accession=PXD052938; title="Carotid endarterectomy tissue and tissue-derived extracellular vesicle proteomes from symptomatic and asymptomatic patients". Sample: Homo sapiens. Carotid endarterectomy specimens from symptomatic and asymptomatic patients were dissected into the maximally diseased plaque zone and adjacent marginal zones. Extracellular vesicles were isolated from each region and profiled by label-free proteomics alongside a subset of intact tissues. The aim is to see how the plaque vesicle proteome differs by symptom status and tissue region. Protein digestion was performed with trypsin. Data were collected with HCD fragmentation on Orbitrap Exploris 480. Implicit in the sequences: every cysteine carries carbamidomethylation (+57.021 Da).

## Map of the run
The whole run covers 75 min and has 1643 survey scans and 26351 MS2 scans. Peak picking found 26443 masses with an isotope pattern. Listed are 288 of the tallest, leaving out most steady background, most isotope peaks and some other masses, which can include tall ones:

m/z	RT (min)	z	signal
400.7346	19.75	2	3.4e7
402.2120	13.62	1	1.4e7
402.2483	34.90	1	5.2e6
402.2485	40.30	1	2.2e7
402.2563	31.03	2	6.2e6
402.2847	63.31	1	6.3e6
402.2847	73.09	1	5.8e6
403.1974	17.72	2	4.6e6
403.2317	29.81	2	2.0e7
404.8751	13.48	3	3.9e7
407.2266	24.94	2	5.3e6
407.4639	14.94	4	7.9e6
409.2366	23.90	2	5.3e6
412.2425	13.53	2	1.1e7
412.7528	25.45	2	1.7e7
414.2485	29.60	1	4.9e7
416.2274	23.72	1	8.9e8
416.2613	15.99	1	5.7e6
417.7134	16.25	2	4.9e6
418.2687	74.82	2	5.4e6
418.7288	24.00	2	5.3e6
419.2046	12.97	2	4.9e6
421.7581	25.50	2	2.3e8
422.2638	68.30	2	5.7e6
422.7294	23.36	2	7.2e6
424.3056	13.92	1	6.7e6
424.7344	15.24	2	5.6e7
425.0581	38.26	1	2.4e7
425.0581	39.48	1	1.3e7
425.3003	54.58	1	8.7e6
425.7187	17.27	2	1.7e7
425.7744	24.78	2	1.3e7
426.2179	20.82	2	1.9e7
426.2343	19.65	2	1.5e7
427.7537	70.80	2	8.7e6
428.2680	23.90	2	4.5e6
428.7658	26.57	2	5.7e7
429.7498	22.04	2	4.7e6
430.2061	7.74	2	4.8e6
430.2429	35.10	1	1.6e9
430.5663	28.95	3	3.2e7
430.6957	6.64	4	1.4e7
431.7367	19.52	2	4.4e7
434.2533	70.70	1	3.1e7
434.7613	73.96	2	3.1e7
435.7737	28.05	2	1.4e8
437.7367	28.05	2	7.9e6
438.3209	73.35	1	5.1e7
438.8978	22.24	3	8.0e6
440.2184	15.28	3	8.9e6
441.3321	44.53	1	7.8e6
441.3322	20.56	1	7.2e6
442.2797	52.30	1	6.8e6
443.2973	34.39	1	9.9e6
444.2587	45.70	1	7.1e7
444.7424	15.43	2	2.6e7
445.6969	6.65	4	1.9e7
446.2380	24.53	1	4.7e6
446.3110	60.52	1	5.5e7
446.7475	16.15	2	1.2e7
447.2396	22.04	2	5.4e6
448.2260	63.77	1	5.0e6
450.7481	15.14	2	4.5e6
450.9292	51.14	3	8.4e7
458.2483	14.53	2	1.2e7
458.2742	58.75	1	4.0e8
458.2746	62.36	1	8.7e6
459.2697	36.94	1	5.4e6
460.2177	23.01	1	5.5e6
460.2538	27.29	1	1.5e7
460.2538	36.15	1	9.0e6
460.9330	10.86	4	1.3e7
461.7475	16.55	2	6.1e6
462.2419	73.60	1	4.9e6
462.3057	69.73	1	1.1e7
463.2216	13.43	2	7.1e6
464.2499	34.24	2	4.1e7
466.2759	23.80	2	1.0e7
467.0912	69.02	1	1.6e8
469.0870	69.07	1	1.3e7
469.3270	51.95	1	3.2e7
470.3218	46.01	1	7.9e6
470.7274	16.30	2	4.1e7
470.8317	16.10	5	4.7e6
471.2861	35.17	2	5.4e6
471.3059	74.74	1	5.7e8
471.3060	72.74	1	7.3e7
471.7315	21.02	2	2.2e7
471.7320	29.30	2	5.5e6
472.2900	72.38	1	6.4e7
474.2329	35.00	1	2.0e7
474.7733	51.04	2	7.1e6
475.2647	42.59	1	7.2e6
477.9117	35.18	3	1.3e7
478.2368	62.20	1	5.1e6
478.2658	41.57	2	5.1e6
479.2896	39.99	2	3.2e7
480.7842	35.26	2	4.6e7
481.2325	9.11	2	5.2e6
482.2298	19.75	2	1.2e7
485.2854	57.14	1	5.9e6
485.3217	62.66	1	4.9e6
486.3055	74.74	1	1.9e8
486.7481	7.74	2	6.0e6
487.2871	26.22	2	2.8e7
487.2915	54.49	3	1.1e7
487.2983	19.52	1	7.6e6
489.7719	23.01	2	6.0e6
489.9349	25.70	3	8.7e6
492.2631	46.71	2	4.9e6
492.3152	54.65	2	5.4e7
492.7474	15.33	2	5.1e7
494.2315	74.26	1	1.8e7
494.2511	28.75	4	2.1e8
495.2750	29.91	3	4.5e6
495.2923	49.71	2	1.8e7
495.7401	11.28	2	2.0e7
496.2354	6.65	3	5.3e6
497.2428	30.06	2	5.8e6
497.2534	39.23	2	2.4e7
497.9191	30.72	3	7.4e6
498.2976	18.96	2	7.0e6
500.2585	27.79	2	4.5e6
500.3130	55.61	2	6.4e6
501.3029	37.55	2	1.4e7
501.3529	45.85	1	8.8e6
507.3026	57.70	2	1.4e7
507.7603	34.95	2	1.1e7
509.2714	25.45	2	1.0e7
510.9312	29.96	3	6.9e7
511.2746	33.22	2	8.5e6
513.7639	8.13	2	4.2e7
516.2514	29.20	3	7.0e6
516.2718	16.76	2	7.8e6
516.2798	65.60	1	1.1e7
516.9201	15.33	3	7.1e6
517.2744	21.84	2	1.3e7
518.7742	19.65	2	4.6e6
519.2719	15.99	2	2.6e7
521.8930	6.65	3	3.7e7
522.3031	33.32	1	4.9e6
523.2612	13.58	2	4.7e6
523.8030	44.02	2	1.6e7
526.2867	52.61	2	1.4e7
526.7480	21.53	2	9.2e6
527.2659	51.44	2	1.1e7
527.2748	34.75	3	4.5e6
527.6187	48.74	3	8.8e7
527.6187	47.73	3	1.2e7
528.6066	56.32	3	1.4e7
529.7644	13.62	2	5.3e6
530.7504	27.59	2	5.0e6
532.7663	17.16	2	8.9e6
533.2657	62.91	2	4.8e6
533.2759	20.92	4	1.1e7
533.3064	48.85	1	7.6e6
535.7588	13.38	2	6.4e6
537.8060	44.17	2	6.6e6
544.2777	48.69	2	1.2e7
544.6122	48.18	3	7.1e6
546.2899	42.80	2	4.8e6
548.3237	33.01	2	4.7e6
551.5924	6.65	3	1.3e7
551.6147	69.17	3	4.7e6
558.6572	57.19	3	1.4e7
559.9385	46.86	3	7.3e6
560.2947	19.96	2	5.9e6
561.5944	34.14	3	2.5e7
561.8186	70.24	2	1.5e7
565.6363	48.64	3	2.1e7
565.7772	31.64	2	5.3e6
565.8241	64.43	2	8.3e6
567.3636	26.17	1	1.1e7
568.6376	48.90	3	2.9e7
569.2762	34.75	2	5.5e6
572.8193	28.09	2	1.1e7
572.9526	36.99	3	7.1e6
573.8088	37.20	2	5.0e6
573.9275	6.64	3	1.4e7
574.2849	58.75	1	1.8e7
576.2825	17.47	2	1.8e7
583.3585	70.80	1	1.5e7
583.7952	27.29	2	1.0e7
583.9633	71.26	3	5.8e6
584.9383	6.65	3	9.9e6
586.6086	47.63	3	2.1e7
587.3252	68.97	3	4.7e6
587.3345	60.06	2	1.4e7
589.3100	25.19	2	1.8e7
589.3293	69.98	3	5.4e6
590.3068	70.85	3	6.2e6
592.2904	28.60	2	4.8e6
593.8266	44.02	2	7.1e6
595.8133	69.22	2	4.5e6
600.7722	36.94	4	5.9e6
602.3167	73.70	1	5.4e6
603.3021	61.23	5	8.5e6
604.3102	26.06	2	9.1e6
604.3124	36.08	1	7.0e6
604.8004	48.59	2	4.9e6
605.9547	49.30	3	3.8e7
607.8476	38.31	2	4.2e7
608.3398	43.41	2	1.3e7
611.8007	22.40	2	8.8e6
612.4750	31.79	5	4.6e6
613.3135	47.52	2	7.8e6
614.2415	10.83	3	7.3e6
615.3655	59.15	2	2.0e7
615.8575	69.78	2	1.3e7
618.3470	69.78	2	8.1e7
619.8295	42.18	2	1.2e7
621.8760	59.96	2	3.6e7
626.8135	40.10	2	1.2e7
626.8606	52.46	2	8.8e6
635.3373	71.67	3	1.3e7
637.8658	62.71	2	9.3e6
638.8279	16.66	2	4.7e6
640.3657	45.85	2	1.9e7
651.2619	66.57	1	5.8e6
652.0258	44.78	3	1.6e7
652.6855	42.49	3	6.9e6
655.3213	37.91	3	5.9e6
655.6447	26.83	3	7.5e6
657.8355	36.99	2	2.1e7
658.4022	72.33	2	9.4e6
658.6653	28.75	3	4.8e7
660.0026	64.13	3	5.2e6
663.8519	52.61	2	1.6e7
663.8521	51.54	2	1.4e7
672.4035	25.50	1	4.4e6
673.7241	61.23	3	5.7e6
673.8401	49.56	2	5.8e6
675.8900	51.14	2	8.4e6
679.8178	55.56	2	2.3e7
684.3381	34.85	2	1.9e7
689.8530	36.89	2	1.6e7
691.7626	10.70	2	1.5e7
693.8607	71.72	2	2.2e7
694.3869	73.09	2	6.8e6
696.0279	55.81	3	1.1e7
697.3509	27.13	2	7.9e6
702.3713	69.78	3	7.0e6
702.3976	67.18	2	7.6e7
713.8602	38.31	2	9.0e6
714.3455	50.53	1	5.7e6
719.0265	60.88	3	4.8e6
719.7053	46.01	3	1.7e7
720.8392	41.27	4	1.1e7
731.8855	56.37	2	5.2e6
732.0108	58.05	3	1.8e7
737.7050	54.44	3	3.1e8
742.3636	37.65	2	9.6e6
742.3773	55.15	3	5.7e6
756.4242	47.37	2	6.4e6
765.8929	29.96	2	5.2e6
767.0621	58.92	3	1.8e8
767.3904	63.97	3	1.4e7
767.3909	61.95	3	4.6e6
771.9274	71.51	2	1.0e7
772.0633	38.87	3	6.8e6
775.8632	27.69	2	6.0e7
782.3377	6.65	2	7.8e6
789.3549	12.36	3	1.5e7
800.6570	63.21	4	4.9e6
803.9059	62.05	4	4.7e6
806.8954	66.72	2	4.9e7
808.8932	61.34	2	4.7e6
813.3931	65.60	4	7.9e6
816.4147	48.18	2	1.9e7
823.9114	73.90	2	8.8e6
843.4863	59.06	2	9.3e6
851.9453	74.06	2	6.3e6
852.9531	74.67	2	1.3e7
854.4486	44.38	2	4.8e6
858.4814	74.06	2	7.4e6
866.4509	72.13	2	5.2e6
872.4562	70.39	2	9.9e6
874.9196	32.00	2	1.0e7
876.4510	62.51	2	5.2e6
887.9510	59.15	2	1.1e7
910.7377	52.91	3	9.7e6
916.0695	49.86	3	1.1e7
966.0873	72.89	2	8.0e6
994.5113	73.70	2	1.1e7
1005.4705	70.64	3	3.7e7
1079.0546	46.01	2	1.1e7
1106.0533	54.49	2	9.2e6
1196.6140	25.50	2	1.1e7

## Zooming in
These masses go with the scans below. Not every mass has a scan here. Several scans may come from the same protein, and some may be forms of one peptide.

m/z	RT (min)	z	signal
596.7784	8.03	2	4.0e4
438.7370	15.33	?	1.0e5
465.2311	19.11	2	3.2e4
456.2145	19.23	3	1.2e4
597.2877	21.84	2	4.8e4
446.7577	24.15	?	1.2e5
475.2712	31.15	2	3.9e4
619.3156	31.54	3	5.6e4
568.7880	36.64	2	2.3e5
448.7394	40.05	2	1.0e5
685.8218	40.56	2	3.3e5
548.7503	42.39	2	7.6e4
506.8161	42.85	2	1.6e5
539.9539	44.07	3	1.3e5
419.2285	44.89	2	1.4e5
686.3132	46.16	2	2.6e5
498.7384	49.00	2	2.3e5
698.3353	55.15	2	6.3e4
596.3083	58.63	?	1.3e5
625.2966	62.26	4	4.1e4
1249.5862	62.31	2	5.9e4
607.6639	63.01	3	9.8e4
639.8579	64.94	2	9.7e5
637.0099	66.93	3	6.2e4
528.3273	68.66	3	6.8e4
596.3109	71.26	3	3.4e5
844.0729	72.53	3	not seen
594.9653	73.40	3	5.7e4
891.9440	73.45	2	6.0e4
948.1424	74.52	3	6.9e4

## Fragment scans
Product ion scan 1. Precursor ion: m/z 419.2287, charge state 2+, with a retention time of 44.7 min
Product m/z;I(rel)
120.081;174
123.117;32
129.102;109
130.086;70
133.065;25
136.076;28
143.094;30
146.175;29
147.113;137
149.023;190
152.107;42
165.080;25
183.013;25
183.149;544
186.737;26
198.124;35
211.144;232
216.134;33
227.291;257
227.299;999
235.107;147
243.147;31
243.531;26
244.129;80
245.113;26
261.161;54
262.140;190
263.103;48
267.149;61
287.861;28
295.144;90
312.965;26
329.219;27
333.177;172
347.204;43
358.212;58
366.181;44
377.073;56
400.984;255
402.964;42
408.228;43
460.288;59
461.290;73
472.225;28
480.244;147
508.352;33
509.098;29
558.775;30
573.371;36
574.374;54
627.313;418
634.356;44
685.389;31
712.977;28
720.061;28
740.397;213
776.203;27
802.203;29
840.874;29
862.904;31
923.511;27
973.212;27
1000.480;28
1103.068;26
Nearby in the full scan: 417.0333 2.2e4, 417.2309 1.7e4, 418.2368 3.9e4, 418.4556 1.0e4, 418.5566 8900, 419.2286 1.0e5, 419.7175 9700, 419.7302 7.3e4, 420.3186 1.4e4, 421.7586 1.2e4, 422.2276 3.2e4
Labelled peaks: 183.149 a2, 627.313 y5, 211.144 b2, 740.397 y6, 262.140 y2, 120.081 immonium F, 333.177 y3, 480.244 y4, 147.113 y1, 129.102 y1-H2O, 295.144 int(FF), 244.129 y2-H2O, 130.086 y1-NH3, 267.149 int(FF-CO), 358.212 b3, 261.161 int(LF), 366.181 int(FFA), 408.228 int(LFF), 245.113 y2-NH3
Rank 1: PLFFADK
Certainty: 99%
Not ruled out: none
Source protein: Annexin A6 (ANXA6, P08133)

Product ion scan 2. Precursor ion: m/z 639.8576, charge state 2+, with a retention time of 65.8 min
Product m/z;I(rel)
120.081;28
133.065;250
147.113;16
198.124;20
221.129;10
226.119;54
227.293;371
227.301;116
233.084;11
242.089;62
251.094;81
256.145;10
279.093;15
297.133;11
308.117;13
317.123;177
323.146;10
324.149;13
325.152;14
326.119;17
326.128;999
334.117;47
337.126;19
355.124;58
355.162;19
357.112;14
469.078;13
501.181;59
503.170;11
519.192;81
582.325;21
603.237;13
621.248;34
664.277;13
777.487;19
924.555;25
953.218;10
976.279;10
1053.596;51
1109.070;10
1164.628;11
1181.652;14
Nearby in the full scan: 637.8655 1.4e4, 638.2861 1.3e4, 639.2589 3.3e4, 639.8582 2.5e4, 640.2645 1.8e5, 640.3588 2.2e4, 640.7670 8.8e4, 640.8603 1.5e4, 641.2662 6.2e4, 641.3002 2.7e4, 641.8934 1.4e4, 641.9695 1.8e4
Labelled peaks: 226.119 b2, 1053.596 y9, 120.081 immonium F, 924.555 y8, 582.325 y10-H2O 2+, 198.124 a2, 777.487 y7, 355.162 b3, 147.113 y1, 1181.652 y10, 1164.628 y10-NH3
Rank 1: PQEFTIVAFVK
Certainty: 85%
Not ruled out: another sequence or form 15%
Source protein: Apolipoprotein B-100 (APOB, P04114)

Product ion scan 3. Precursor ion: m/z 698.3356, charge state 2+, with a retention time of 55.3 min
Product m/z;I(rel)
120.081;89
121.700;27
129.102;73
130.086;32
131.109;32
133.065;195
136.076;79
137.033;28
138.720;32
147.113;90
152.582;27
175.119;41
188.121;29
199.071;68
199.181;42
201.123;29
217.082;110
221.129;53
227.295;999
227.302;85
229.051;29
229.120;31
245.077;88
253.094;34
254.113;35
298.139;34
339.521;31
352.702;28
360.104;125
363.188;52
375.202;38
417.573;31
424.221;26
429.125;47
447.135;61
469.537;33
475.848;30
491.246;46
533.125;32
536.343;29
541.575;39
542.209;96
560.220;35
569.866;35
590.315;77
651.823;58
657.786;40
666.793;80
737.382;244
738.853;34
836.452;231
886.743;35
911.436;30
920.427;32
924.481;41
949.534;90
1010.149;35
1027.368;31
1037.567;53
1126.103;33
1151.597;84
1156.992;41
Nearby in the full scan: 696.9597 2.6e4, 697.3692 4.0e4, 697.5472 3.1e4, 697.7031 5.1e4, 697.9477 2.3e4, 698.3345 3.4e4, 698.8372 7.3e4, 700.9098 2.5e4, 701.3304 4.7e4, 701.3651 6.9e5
Labelled peaks: 737.382 y6, 836.452 y7, 360.104 b3, 217.082 a2, 542.209 b5-H2O, 949.534 y8, 147.113 y1, 120.081 immonium F, 245.077 b2, 1151.597 y10, 590.315 y5, 129.102 y1-H2O, 447.135 b4, 363.188 y3, 429.125 b4-H2O, 491.246 y4, 375.202 int(FVQ), 560.220 b5, 130.086 y1-NH3
Rank 1: N[Deamidated]EDSLVFVQTDK
Certainty: 99%
Not ruled out: none
Source protein: Alpha-2-macroglobulin (A2M, P01023)

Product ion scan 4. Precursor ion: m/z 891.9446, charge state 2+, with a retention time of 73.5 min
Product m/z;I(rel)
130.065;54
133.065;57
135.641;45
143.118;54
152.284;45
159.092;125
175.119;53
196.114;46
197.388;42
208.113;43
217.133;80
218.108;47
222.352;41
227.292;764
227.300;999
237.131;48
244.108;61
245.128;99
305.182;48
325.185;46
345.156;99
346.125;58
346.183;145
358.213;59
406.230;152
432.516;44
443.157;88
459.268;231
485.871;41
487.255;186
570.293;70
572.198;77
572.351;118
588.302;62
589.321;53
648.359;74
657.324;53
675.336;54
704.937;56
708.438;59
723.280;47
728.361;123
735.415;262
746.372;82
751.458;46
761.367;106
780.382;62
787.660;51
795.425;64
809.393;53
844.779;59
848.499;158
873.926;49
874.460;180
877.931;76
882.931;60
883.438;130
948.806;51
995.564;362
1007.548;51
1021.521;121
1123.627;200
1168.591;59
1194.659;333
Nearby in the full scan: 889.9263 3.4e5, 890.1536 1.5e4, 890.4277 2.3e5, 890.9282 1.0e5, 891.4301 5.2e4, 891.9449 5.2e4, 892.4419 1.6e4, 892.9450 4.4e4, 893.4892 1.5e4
Labelled peaks: 995.564 y8, 1194.659 y10, 735.415 y6, 459.268 y4, 1123.627 y9, 848.499 y7, 346.183 y3, 883.438 precursor-NH3 2+, 159.092 immonium W, 572.351 y5, 345.156 b3, 244.108 b2, 882.931 precursor-H2O 2+, 346.125 int(TDE), 589.321 y10-NH3 2+, 175.119 y1
Rank 1: WGTDEAQFIYILGNR
Certainty: 99%
Not ruled out: none
Source protein: Annexin A6 (ANXA6, P08133)

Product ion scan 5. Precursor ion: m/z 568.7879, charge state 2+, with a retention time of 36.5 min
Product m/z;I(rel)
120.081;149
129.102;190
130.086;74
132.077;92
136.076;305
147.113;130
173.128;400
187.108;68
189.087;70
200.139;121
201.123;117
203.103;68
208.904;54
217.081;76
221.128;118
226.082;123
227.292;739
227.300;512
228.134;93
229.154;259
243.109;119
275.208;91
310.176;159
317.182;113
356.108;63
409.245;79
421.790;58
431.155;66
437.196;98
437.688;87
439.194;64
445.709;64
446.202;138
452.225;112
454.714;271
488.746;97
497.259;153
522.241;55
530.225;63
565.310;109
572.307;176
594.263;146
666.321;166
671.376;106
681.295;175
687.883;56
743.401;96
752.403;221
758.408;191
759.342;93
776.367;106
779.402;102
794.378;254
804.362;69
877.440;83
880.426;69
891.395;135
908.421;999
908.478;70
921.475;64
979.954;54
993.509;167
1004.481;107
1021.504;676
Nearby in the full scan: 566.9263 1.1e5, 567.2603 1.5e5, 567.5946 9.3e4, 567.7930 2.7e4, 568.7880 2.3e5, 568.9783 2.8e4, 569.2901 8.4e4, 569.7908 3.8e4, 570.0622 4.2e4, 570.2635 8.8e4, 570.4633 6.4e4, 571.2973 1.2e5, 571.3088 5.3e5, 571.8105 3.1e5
Labelled peaks: 908.421 b8, 1021.504 b9, 454.714 b8 2+, 229.154 y2, 794.378 b7, 681.295 b6, 993.509 a9, 594.263 b5, 446.202 b8-NH3 2+, 891.395 b8-NH3, 226.082 b2-NH3, 243.109 b2, 452.225 int(HSIN), 1004.481 b9-NH3, 776.367 b7-H2O, 877.440 y8-NH3, 880.426 a8, 445.709 b8-H2O 2+, 439.194 b4-H2O
Rank 1: NQDVHSINLP
Certainty: 99%
Not ruled out: none
Source protein: Apolipoprotein B-100 (APOB, P04114)

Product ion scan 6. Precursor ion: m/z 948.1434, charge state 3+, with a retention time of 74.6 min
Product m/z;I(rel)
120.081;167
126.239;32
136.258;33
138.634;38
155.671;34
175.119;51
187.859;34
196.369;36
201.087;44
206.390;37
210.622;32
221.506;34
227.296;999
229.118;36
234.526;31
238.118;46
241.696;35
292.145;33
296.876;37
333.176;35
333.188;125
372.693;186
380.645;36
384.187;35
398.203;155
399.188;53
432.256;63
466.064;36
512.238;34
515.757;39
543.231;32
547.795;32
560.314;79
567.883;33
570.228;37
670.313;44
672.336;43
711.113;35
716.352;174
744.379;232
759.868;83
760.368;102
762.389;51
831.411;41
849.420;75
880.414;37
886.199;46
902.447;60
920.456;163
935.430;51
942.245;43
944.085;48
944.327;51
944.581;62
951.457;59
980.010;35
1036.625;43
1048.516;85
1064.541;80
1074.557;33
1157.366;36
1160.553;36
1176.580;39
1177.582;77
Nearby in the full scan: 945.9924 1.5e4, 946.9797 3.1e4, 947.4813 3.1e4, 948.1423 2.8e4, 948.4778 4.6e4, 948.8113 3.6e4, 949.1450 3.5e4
Labelled peaks: 744.379 y6-H2O, 372.693 y6-H2O 2+, 716.352 y13 2+, 120.081 immonium F, 920.456 y8, 333.188 y3, 760.368 y14 2+ 13C, 1048.516 y9, 759.868 y14 2+, 1064.541 b9, 560.314 y5, 1177.582 y21 2+, 849.420 y7, 432.256 y4, 902.447 y8-H2O, 951.457 b8, 762.389 y6, 175.119 y1, 831.411 y7-H2O, 515.757 y9-H2O 2+, 1176.580 y10, 880.414 b7, 229.118 b2, 384.187 int(PSAQ)
Rank 1: IDFLNNYALFLSPSAQQASW[Oxidation]QVSAR
Certainty: 90%
Not ruled out: none
Source protein: Apolipoprotein B-100 (APOB, P04114)

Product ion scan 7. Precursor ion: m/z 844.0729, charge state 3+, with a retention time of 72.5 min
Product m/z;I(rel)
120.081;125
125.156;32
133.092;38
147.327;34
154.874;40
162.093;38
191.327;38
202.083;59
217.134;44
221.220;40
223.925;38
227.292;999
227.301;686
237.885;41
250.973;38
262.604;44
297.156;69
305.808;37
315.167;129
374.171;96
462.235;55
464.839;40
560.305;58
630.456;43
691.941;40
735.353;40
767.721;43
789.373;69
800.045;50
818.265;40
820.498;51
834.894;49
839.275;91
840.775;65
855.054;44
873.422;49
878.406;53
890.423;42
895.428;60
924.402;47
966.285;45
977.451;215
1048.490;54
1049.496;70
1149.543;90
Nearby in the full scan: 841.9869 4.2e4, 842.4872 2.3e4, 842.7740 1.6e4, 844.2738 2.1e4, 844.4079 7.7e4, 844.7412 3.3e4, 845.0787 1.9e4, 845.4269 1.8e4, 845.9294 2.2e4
Labelled peaks: 977.451 y9, 315.167 b3, 120.081 immonium F, 374.171 int(PFE), 1149.543 y11, 1049.496 y10 13C, 789.373 y7, 297.156 b3-H2O, 895.428 b8, 202.083 b2, 560.305 y5, 462.235 b4, 1048.490 y10, 878.406 b8-NH3, 873.422 y16-H2O 2+, 890.423 y8
Rank 1: NSLFFSAQPFEITASTNN[Deamidated]EGNLK
Certainty: 55%
Not ruled out: NSLFFSAQPFEITASTN[Deamidated]NEGNLK 30%
The doubt is over which residue is modified.
Source protein: Apolipoprotein B-100 (APOB, P04114)

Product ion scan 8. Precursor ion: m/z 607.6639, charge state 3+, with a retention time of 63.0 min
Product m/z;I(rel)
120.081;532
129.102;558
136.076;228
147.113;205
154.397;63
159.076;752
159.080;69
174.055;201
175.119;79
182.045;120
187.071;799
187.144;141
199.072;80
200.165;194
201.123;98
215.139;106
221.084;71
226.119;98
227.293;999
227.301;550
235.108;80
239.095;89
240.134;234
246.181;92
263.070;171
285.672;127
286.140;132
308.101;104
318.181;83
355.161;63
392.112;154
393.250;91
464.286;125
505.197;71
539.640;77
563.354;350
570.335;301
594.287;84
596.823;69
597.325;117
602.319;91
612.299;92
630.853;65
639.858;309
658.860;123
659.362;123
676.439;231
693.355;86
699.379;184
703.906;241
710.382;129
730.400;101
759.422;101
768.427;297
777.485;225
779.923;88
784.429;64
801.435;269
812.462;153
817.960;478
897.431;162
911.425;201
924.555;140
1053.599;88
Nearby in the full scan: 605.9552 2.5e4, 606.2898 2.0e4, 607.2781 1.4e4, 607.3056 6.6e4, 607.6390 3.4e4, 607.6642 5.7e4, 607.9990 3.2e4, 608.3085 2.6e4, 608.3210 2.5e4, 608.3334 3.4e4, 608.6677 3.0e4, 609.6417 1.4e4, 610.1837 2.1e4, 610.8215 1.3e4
Compared with scan 2, this peptide measures about 542.27 Da heavier. Shared peaks include that scan's y1, y7, y8 and y9. Shifted by that mass: that scan's b3 to 897.431 (b8 here).
Labelled peaks: 187.071 b2, 159.076 a2, 129.102 y1-H2O, 120.081 immonium F, 817.960 y14 2+, 563.354 y5, 639.858 y11 2+, 768.427 y13 2+, 703.906 y12 2+, 676.439 y6, 777.485 y7, 147.113 y1, 897.431 b8, 187.144 int(TI-CO), 924.555 y8, 286.140 b3, 464.286 y4, 215.139 int(TI), 759.422 y13-H2O 2+, 226.119 int(PQ), 246.181 y2, 393.250 y3, 1053.599 y9, 318.181 int(VAF), 630.853 y11-H2O 2+, 355.161 int(PQE)
Rank 1: DAVEKPQEFTIVAFVK
Certainty: 99%
Not ruled out: none
Source protein: Apolipoprotein B-100 (APOB, P04114)

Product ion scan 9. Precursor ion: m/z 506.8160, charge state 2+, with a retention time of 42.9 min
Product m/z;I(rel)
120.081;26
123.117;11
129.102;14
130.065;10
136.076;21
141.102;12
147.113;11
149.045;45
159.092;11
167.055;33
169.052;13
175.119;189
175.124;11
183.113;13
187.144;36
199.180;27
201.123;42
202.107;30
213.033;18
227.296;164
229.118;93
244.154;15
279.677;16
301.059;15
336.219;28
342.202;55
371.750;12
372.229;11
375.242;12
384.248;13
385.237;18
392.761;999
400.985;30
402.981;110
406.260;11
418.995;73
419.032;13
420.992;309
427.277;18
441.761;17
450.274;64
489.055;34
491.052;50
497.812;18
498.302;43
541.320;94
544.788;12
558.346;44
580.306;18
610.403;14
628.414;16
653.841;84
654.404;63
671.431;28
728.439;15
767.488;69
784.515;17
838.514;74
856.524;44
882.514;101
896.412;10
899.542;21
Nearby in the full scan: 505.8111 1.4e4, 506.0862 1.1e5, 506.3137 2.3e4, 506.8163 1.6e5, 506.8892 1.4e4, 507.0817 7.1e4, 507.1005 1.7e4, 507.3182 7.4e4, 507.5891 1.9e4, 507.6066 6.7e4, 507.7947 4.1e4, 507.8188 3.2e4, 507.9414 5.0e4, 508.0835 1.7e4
Labelled peaks: 392.761 y6 2+, 175.119 y1, 882.514 y7-NH3, 541.320 y4-NH3, 229.118 b2, 838.514 b7, 767.488 y6-NH3, 450.274 y7 2+, 654.404 y5-NH3, 342.202 b3, 558.346 y4, 498.302 precursor-NH3 2+, 201.123 a2, 336.219 y5 2+, 671.431 y5, 899.542 y7, 497.812 precursor-H2O 2+, 427.277 y3-NH3, 784.515 y6, 441.761 y7-NH3 2+, 279.677 y4 2+, 384.248 y6-NH3 2+
Rank 1: IDLLNIRR
Certainty: 99%
Not ruled out: none
Source protein: Annexin A6 (ANXA6, P08133)

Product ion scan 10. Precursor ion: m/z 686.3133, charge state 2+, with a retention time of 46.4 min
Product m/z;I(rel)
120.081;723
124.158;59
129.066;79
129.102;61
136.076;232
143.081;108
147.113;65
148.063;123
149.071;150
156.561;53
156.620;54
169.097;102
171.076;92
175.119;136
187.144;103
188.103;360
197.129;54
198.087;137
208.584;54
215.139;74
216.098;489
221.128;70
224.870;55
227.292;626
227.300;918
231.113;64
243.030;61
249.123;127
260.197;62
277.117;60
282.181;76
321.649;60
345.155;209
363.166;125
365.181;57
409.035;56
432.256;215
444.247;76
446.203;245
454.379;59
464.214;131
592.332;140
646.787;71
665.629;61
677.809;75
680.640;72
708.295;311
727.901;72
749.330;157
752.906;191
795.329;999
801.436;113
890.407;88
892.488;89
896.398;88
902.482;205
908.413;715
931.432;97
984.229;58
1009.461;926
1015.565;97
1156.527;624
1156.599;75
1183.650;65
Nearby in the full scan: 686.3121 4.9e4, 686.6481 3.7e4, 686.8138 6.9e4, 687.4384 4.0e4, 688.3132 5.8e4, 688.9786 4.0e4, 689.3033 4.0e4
Labelled peaks: none made
Rank 1: no peptide assigned

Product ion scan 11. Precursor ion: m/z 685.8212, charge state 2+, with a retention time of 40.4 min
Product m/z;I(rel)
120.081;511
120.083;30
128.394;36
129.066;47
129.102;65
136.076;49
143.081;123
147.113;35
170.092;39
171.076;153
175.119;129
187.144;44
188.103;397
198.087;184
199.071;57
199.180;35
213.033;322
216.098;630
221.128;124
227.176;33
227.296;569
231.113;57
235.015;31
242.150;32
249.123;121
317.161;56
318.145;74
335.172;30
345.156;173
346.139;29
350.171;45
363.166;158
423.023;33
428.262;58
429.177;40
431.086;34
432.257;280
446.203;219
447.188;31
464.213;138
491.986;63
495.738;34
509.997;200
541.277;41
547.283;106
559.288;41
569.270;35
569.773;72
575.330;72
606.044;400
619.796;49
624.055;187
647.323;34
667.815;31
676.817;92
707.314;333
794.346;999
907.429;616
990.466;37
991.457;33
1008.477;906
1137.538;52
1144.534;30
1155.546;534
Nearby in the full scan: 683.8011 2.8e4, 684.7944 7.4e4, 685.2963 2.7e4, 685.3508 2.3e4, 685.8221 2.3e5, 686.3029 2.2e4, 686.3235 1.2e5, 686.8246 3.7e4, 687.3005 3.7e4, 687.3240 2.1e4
Labelled peaks: 794.346 y7, 1008.477 y9, 216.098 b2, 907.429 y8, 1155.546 y10, 120.081 immonium F, 188.103 a2, 707.314 y6, 432.257 y4, 446.203 b4-H2O, 198.087 b2-H2O, 345.156 b3-H2O, 363.166 b3, 464.213 b4, 175.119 y1, 221.128 int(TF-CO), 249.123 int(TF), 547.283 y5, 676.817 precursor-H2O 2+, 231.113 int(TF-H2O), 199.071 b2-NH3, 1137.538 y10-H2O, 619.796 y11-H2O 2+, 350.171 int(TFT), 559.288 b5-H2O, 990.466 y9-H2O, 569.270 y10-H2O 2+, 495.738 y9-H2O 2+, 991.457 y9-NH3, 447.188 b4-NH3, 335.172 a3, 346.139 b3-NH3
Rank 1: NTFTLSCDGSLR
Certainty: 99%
Not ruled out: none
Source protein: Apolipoprotein B-100 (APOB, P04114)

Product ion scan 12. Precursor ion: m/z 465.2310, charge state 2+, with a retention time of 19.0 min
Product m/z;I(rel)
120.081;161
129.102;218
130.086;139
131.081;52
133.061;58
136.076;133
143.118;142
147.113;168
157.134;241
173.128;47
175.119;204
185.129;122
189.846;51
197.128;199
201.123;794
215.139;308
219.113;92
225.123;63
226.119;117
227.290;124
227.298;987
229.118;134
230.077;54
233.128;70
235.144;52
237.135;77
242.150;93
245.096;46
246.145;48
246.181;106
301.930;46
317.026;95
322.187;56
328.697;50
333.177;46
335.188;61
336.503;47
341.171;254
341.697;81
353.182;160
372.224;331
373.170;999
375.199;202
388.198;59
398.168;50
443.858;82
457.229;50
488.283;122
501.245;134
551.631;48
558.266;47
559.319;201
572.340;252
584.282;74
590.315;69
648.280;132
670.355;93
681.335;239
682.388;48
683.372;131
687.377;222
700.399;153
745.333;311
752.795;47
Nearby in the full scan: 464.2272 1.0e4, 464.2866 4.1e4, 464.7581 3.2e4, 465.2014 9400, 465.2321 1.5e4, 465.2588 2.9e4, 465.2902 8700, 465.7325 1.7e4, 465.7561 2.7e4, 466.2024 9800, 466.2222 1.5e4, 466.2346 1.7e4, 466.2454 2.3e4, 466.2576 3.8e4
Labelled peaks: 373.170 y5 2+, 745.333 y5, 341.171 y5-CH4SO 2+, 157.134 a2, 681.335 y5-CH4SO, 175.119 y1, 501.245 y3, 136.076 immonium Y, 648.280 y4, 185.129 b2, 584.282 y4-CH4SO
Rank 1: LAPM[Oxidation]YYR
Certainty: 95%
Not ruled out: none
Source protein: Ras-related protein Rab-5C (RAB5C, P51148) (or a close relative)

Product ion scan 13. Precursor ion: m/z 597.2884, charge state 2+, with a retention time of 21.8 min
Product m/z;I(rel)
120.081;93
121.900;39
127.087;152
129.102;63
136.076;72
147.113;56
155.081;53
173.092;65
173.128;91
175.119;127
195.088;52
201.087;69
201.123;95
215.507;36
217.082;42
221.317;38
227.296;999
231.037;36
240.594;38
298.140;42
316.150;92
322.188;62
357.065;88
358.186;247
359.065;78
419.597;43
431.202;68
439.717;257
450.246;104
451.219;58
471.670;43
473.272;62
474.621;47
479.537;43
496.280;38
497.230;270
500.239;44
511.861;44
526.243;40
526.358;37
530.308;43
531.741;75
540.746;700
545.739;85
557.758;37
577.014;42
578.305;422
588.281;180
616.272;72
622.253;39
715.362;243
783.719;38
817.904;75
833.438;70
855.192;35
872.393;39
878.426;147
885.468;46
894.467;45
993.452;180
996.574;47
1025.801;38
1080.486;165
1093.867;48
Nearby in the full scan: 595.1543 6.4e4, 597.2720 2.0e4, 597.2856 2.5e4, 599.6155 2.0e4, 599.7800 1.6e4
Labelled peaks: 540.746 y8 2+, 578.305 y4, 497.230 y7 2+, 439.717 y6 2+, 358.186 y5 2+, 715.362 y5, 993.452 y7, 588.281 precursor-H2O 2+, 1080.486 y8, 878.426 y6, 175.119 y1, 450.246 y3, 201.123 b2, 120.081 immonium F, 316.150 b3, 173.128 a2, 531.741 y8-H2O 2+, 616.272 b5, 136.076 immonium Y, 431.202 y6-NH3 2+, 322.188 y2, 298.140 b3-H2O, 872.393 b7
Rank 1: ISDYHQQFR
Certainty: 99%
Not ruled out: none
Source protein: Apolipoprotein B-100 (APOB, P04114)

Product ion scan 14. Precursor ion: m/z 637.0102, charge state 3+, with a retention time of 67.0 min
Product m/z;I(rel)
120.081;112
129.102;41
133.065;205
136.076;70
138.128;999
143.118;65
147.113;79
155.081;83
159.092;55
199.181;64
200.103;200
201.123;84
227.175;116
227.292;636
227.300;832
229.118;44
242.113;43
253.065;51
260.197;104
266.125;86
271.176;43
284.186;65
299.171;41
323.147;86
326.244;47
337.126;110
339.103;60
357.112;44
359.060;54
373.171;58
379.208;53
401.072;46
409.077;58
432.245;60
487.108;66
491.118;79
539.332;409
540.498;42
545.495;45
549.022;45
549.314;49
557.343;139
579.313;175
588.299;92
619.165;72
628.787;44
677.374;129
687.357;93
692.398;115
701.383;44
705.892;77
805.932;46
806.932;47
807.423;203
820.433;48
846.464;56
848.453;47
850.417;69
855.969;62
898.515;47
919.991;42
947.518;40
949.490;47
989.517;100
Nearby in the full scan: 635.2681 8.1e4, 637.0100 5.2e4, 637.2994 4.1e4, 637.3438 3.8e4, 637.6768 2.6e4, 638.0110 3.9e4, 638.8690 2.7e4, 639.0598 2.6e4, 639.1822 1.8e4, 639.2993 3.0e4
Labelled peaks: 807.423 y7, 200.103 b3, 579.313 y5, 677.374 b8, 692.398 y6, 120.081 immonium F, 260.197 y2, 989.517 b12, 147.113 y1, 432.245 y4, 846.464 y17-H2O 2+, 805.932 y16 2+, 271.176 a4, 299.171 b4, 129.102 y1-H2O
Rank 1: AGAVGAHLPASGLDIFGDLK
Certainty: 99%
Not ruled out: none
Source protein: Signal peptidase complex catalytic subunit SEC11C (SEC11C, Q9BY50)

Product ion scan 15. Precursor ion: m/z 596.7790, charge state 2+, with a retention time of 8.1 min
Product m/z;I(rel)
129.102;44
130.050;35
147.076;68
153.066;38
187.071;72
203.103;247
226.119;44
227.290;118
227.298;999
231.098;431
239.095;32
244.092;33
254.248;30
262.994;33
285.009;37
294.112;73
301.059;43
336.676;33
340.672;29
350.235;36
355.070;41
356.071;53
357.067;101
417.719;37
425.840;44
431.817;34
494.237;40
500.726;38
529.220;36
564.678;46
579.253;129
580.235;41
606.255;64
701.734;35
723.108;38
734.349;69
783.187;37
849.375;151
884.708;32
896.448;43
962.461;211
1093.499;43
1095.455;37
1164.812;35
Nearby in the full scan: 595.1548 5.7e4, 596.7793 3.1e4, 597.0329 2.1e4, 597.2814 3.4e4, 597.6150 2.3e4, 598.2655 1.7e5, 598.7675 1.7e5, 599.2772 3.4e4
Labelled peaks: 231.098 b2, 203.103 a2, 962.461 y8, 849.375 y7, 294.112 y2, 734.349 y6, 147.076 y1, 606.255 y5, 130.050 y1-NH3
Rank 1: TEIDKPSQM[Oxidation]Q
Certainty: 99%
Not ruled out: none
Source protein: Fibronectin (FN1, P02751)

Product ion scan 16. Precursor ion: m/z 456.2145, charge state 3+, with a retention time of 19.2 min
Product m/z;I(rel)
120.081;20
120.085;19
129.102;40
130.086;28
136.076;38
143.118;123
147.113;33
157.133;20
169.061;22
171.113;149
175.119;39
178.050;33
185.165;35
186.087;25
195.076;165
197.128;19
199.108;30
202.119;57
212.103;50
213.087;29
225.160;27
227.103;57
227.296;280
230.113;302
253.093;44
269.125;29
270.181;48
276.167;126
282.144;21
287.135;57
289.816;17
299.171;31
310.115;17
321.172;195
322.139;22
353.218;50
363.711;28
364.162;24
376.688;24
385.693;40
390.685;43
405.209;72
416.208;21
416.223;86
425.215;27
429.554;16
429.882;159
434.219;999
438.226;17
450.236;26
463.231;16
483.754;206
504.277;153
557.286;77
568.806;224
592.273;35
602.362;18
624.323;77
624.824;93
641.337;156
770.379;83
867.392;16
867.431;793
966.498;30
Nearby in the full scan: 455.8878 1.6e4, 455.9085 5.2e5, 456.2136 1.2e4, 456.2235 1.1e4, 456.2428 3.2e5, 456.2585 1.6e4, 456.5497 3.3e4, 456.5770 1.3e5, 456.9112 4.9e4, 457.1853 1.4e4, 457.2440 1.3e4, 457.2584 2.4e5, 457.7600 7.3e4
Labelled peaks: 129.102 y1-H2O, 136.076 immonium Y, 147.113 y1, 363.711 y6 2+, 130.086 y1-NH3
Rank 1: M[Oxidation]TNYDVEHTIK
Certainty: 60%
Not ruled out: another sequence or form 40%
Source protein: Annexin A6 (ANXA6, P08133), if the peptide is right
Probable co-eluting peptide: TQGLVPEHVETR/3 at m/z 455.91, with 175.119 y1, 230.113 b2, 276.167 y2, 287.135 b3, 405.209 y3, 504.277 y4, 641.337 y5, 770.379 y6, 867.431 y7, 966.498 y8

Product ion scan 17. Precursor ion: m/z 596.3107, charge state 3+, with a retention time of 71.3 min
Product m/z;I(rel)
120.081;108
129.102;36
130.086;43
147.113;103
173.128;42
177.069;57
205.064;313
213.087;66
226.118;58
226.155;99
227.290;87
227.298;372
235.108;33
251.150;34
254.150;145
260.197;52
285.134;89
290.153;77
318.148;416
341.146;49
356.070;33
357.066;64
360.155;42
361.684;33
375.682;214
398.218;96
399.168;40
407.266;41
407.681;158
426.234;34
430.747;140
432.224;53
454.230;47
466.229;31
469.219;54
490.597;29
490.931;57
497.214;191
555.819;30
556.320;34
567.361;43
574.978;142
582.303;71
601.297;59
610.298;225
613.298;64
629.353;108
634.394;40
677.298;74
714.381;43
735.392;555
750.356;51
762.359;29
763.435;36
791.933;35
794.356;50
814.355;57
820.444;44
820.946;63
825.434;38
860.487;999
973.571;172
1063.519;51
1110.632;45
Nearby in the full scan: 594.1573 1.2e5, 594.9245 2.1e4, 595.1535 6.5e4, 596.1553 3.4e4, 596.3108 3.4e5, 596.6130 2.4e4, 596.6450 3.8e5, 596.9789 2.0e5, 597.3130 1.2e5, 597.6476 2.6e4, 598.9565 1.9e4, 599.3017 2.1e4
Labelled peaks: 860.487 y7, 735.392 y12 2+, 318.148 b3, 205.064 b2, 610.298 int(PDFHI), 497.214 int(PDFH), 973.571 y8, 407.681 b7 2+, 254.150 b3-CH4SO, 574.978 precursor-CH4SO 3+, 430.747 y7 2+, 120.081 immonium F, 629.353 y10 2+, 147.113 y1, 398.218 int(FHI), 285.134 int(FH), 290.153 a3, 677.298 b6, 213.087 int(PD), 613.298 b6-CH4SO, 820.946 y14 2+ 13C, 601.297 int(PENLF), 814.355 b7, 177.069 a2, 260.197 y2, 750.356 b7-CH4SO, 341.146 int(PEN), 454.230 int(IPEN), 1110.632 y9, 820.444 y14 2+, 130.086 y1-NH3, 714.381 int(PENLFL), 360.155 int(PDF), 407.266 y3, 634.394 y5, 763.435 y6, 129.102 y1-H2O, 791.933 y13 2+, 251.150 int(HI), 556.320 y9 2+ 13C, 466.229 b5-CH4SO, 555.819 y9 2+, 490.597 y12 3+
Rank 1: M[Oxidation]GLPDFHIPENLFLK
Certainty: 99%
Not ruled out: none
Source protein: Apolipoprotein B-100 (APOB, P04114)

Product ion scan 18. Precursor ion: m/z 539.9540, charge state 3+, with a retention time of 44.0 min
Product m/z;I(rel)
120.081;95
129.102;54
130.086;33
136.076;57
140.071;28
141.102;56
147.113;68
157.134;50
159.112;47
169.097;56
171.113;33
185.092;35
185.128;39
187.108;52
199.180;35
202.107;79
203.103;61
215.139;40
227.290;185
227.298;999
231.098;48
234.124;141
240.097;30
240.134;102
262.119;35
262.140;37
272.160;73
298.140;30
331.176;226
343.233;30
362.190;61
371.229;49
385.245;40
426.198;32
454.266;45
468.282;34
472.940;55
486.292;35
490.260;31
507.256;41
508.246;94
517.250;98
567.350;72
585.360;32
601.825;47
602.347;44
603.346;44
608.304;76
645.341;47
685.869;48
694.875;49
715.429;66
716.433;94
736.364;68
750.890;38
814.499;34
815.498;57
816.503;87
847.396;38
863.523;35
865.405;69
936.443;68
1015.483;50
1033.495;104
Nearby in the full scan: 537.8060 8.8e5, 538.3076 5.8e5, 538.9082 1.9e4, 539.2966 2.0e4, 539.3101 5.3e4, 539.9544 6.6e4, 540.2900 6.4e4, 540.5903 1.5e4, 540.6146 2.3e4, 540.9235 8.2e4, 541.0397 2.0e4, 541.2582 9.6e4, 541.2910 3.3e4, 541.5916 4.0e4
Labelled peaks: 331.176 y2-H2O, 1033.495 y9, 240.134 b3-H2O, 517.250 y9 2+, 508.246 y9-H2O 2+, 608.304 y5, 272.160 int(SAL), 567.350 b6-H2O, 865.405 y7, 936.443 y8, 147.113 y1, 736.364 y6, 169.097 b2-H2O, 129.102 y1-H2O, 187.108 b2, 1015.483 y9-H2O, 371.229 b4, 159.112 a2, 507.256 y4, 385.245 int(SALL), 750.890 y14-H2O 2+, 847.396 y7-H2O, 130.086 y1-NH3, 426.198 int(PAEQ), 585.360 b6, 343.233 a4, 298.140 int(PAE)
Rank 1: VSALLTPAEQTGTW[Oxidation]K
Certainty: 75%
Not ruled out: another sequence or form 25%
Source protein: Apolipoprotein B-100 (APOB, P04114), if the peptide is right

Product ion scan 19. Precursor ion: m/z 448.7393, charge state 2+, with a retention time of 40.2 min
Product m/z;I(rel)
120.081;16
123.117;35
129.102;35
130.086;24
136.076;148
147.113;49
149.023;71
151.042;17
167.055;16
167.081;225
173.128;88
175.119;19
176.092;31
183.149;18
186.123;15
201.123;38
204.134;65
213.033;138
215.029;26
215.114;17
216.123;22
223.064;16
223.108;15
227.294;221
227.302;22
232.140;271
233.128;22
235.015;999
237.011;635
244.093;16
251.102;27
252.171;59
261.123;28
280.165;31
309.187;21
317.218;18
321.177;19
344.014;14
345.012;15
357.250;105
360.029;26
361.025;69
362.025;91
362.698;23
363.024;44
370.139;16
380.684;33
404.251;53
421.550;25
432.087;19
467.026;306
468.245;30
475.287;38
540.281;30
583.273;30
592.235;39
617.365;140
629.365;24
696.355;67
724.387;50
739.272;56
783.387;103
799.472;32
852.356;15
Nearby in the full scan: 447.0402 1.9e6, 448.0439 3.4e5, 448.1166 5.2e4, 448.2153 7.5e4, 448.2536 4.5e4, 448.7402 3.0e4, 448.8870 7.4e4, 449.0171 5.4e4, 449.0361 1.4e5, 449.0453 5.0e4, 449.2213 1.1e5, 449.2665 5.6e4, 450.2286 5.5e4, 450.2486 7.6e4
Labelled peaks: 783.387 y7, 173.128 a2, 696.355 y6, 147.113 y1, 201.123 b2, 129.102 y1-H2O, 583.273 y5, 468.245 y4, 130.086 y1-NH3, 321.177 y3, 120.081 immonium F
Rank 1: LSLDFSSK
Certainty: 90%
Not ruled out: none
Source protein: Apolipoprotein B-100 (APOB, P04114)

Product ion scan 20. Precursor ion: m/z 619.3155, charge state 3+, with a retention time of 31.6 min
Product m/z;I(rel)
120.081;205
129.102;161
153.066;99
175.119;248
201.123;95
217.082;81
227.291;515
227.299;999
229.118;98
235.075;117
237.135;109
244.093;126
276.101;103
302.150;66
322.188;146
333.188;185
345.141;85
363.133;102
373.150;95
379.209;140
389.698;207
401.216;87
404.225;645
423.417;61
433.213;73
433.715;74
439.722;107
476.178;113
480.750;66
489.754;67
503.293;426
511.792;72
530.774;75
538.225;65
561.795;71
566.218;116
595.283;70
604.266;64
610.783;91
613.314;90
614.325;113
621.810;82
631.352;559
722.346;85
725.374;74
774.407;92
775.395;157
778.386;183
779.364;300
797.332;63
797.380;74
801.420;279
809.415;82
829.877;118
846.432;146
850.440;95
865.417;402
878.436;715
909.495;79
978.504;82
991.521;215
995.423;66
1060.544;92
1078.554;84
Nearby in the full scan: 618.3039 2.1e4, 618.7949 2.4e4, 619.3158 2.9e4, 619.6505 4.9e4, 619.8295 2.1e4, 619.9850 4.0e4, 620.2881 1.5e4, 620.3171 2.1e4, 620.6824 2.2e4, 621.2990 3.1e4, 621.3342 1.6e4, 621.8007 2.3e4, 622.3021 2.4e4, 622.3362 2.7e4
Labelled peaks: 878.436 b8, 404.225 y4, 631.352 y6, 503.293 y5, 865.417 y8, 779.364 b7, 801.420 y8-CH4SO, 175.119 y1, 991.521 b9, 389.698 y7 2+, 333.188 y3, 778.386 y7, 379.209 b3, 235.075 int(SM[Oxidation]), 614.325 y6-NH3, 237.135 int(HV), 439.722 b8 2+, 276.101 int(M[Oxidation]Q), 363.133 int(SM[Oxidation]Q), 229.118 int(VE), 201.123 int(LS), 850.440 a8, 1060.544 b10-H2O, 613.314 precursor-H2O 3+, 401.216 y8-CH4SO 2+, 722.346 b6, 1078.554 b10, 978.504 y9, 530.774 b10-H2O 2+, 797.380 b15-NH3 2+, 433.715 y8 2+ 13C, 433.213 y8 2+, 489.754 y9 2+, 480.750 y9-H2O 2+
Rank 1: LQHVEDGVLSM[Oxidation]QVASAR
Certainty: 99%
Not ruled out: none
Source protein: Cytoskeleton-associated protein 4 (CKAP4, Q07065)

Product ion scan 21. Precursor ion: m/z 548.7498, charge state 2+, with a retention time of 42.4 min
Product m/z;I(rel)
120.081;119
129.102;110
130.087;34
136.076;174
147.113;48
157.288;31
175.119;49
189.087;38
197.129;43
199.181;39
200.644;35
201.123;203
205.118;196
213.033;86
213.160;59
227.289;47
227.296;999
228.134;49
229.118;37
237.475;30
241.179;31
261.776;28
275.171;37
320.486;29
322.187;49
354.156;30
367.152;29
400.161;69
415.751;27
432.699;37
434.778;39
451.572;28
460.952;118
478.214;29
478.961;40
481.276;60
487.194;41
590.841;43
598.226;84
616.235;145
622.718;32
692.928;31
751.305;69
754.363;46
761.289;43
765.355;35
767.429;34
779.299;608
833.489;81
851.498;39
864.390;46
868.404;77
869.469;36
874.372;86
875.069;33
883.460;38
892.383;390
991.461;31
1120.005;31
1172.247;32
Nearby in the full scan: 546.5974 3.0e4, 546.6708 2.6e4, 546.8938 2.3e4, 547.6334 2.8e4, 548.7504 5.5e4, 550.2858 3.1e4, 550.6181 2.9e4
Labelled peaks: 779.299 b6, 892.383 b7, 205.118 y2, 136.076 immonium Y, 616.235 b5, 120.081 immonium F, 874.372 b7-H2O, 598.226 b5-H2O, 400.161 b3, 751.305 a6, 864.390 a7, 761.289 b6-H2O, 487.194 b4
Rank 1: DFHSEYIVS
Certainty: 99%
Not ruled out: none
Source protein: Apolipoprotein B-100 (APOB, P04114)

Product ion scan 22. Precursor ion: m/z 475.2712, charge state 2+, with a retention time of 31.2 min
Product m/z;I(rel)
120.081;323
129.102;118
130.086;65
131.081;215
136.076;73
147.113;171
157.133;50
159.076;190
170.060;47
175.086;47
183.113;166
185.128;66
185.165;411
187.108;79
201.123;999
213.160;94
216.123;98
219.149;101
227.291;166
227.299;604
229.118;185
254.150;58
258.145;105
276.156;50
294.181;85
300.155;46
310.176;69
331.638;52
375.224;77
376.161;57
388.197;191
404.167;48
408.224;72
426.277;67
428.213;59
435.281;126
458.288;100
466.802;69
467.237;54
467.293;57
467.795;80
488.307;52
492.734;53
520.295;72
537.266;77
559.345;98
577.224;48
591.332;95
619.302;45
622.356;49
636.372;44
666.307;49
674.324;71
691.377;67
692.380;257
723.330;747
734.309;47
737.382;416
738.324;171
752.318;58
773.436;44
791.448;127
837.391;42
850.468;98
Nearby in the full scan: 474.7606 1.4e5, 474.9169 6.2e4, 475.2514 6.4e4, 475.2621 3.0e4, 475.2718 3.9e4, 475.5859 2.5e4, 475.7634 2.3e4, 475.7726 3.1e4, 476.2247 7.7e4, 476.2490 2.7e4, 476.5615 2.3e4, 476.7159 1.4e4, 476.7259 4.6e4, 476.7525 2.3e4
Labelled peaks: 737.382 y6, 185.165 a2, 147.113 y1, 129.102 y1-H2O, 850.468 y7, 213.160 b2, 136.076 immonium Y, 310.176 y2, 130.086 y1-NH3, 622.356 y5
Rank 1: VIDALQYK
Certainty: 80%
Not ruled out: another sequence or form 20%
Source protein: Apolipoprotein B-100 (APOB, P04114), if the peptide is right

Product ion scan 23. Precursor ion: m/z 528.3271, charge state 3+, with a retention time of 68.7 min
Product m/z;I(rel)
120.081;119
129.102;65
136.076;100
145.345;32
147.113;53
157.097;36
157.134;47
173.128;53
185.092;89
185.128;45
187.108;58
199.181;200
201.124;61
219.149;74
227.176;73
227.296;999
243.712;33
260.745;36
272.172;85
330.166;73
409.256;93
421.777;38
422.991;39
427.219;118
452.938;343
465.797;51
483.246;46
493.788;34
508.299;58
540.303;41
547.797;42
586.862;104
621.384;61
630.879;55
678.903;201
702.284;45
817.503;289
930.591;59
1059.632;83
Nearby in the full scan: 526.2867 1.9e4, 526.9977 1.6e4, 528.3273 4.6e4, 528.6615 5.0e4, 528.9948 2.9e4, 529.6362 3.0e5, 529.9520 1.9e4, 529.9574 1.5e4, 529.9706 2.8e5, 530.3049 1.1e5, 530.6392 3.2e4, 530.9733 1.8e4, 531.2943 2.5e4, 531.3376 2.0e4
Labelled peaks: 452.938 y12 3+, 817.503 y7, 678.903 y12 2+, 199.181 a2, 427.219 int(PSLE), 586.862 y10 2+, 409.256 y7 2+, 272.172 y2, 1059.632 y9, 330.166 int(SLE), 227.176 b2, 621.384 y5, 930.591 y8, 508.299 y4, 465.797 y8 2+, 540.303 int(PSLEL)
Rank 1: ILPSLELPVLHVPR
Certainty: 99%
Not ruled out: none
Source protein: Apolipoprotein B-100 (APOB, P04114)

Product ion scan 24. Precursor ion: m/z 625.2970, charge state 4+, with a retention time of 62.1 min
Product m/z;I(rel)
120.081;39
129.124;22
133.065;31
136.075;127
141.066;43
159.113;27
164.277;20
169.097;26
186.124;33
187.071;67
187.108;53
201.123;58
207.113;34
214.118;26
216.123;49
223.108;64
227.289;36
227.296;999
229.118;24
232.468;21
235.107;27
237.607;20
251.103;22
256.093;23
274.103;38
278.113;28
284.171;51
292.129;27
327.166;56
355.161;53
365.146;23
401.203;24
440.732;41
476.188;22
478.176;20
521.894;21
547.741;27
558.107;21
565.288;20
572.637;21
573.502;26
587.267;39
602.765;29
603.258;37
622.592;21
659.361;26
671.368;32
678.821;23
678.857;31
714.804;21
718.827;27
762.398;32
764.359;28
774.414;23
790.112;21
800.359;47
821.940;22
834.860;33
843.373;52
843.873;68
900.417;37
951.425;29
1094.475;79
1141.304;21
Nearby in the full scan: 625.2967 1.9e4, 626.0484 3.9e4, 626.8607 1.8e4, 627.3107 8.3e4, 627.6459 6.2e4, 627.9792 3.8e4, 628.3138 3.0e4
Labelled peaks: 136.075 immonium Y, 1094.475 y10, 843.873 y15 2+ 13C, 187.071 b2, 355.161 b4-H2O, 843.373 y15 2+, 284.171 y2, 587.267 b6, 274.103 b3, 603.258 y11-NH3 2+, 834.860 y15-NH3 2+, 602.765 y11-H2O 2+, 764.359 y6, 547.741 y10 2+, 401.203 int(DSVV), 256.093 b3-H2O, 365.146 int(SYN)
Rank 1: ADSVVDLLSYNVQGSGETTYDHK
Certainty: 90%
Not ruled out: none
Source protein: Apolipoprotein B-100 (APOB, P04114)

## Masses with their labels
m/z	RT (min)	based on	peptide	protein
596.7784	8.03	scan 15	TEIDKPSQM[Oxidation]Q	FN1
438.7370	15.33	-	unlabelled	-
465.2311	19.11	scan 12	LAPM[Oxidation]YYR	RAB5C (or a close relative)
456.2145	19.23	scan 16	M[Oxidation]TNYDVEHTIK (uncertain)	ANXA6, if the peptide is right
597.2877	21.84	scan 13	ISDYHQQFR	APOB
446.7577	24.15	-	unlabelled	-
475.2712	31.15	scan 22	VIDALQYK (uncertain)	APOB, if the peptide is right
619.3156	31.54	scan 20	LQHVEDGVLSM[Oxidation]QVASAR	CKAP4
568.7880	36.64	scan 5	NQDVHSINLP	APOB
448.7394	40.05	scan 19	LSLDFSSK	APOB
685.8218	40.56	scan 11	NTFTLSCDGSLR	APOB
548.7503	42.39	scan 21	DFHSEYIVS	APOB
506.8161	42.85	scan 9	IDLLNIRR	ANXA6
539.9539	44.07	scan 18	VSALLTPAEQTGTW[Oxidation]K (uncertain)	APOB, if the peptide is right
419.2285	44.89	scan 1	PLFFADK	ANXA6
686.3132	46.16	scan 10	unlabelled	-
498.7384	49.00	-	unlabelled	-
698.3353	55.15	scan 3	N[Deamidated]EDSLVFVQTDK	A2M
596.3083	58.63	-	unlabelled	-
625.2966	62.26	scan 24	ADSVVDLLSYNVQGSGETTYDHK	APOB
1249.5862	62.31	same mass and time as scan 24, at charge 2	ADSVVDLLSYNVQGSGETTYDHK	APOB
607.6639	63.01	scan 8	DAVEKPQEFTIVAFVK	APOB
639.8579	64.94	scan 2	PQEFTIVAFVK	APOB
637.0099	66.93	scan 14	AGAVGAHLPASGLDIFGDLK	SEC11C
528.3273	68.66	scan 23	ILPSLELPVLHVPR	APOB
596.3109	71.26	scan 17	M[Oxidation]GLPDFHIPENLFLK	APOB
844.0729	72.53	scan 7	NSLFFSAQPFEITASTNN[Deamidated]EGNLK (site uncertain)	APOB
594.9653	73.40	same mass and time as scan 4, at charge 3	WGTDEAQFIYILGNR	ANXA6
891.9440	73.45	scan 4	WGTDEAQFIYILGNR	ANXA6
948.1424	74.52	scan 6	IDFLNNYALFLSPSAQQASW[Oxidation]QVSAR	APOB

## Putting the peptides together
- Scans 1, 4 and 9: 3 peptides of Annexin A6 (ANXA6, P08133). These scans cover residues 192-206, 601-607 and 632-639 of its 673 residues. Scan 16 may belong here too.
- Scans 2, 5, 6, 7, 8, 11, 13, 17, 19, 21, 23 and 24: 12 peptides of Apolipoprotein B-100 (APOB, P04114). These scans cover residues 1266-1280, 1393-1427, 1762-1769, 2044-2059, 2063-2072, 3035-3057, 3068-3092, 3298-3311, 4420-4428 and 4488-4496 of its 4563 residues. Scans 18 and 22 may belong here too.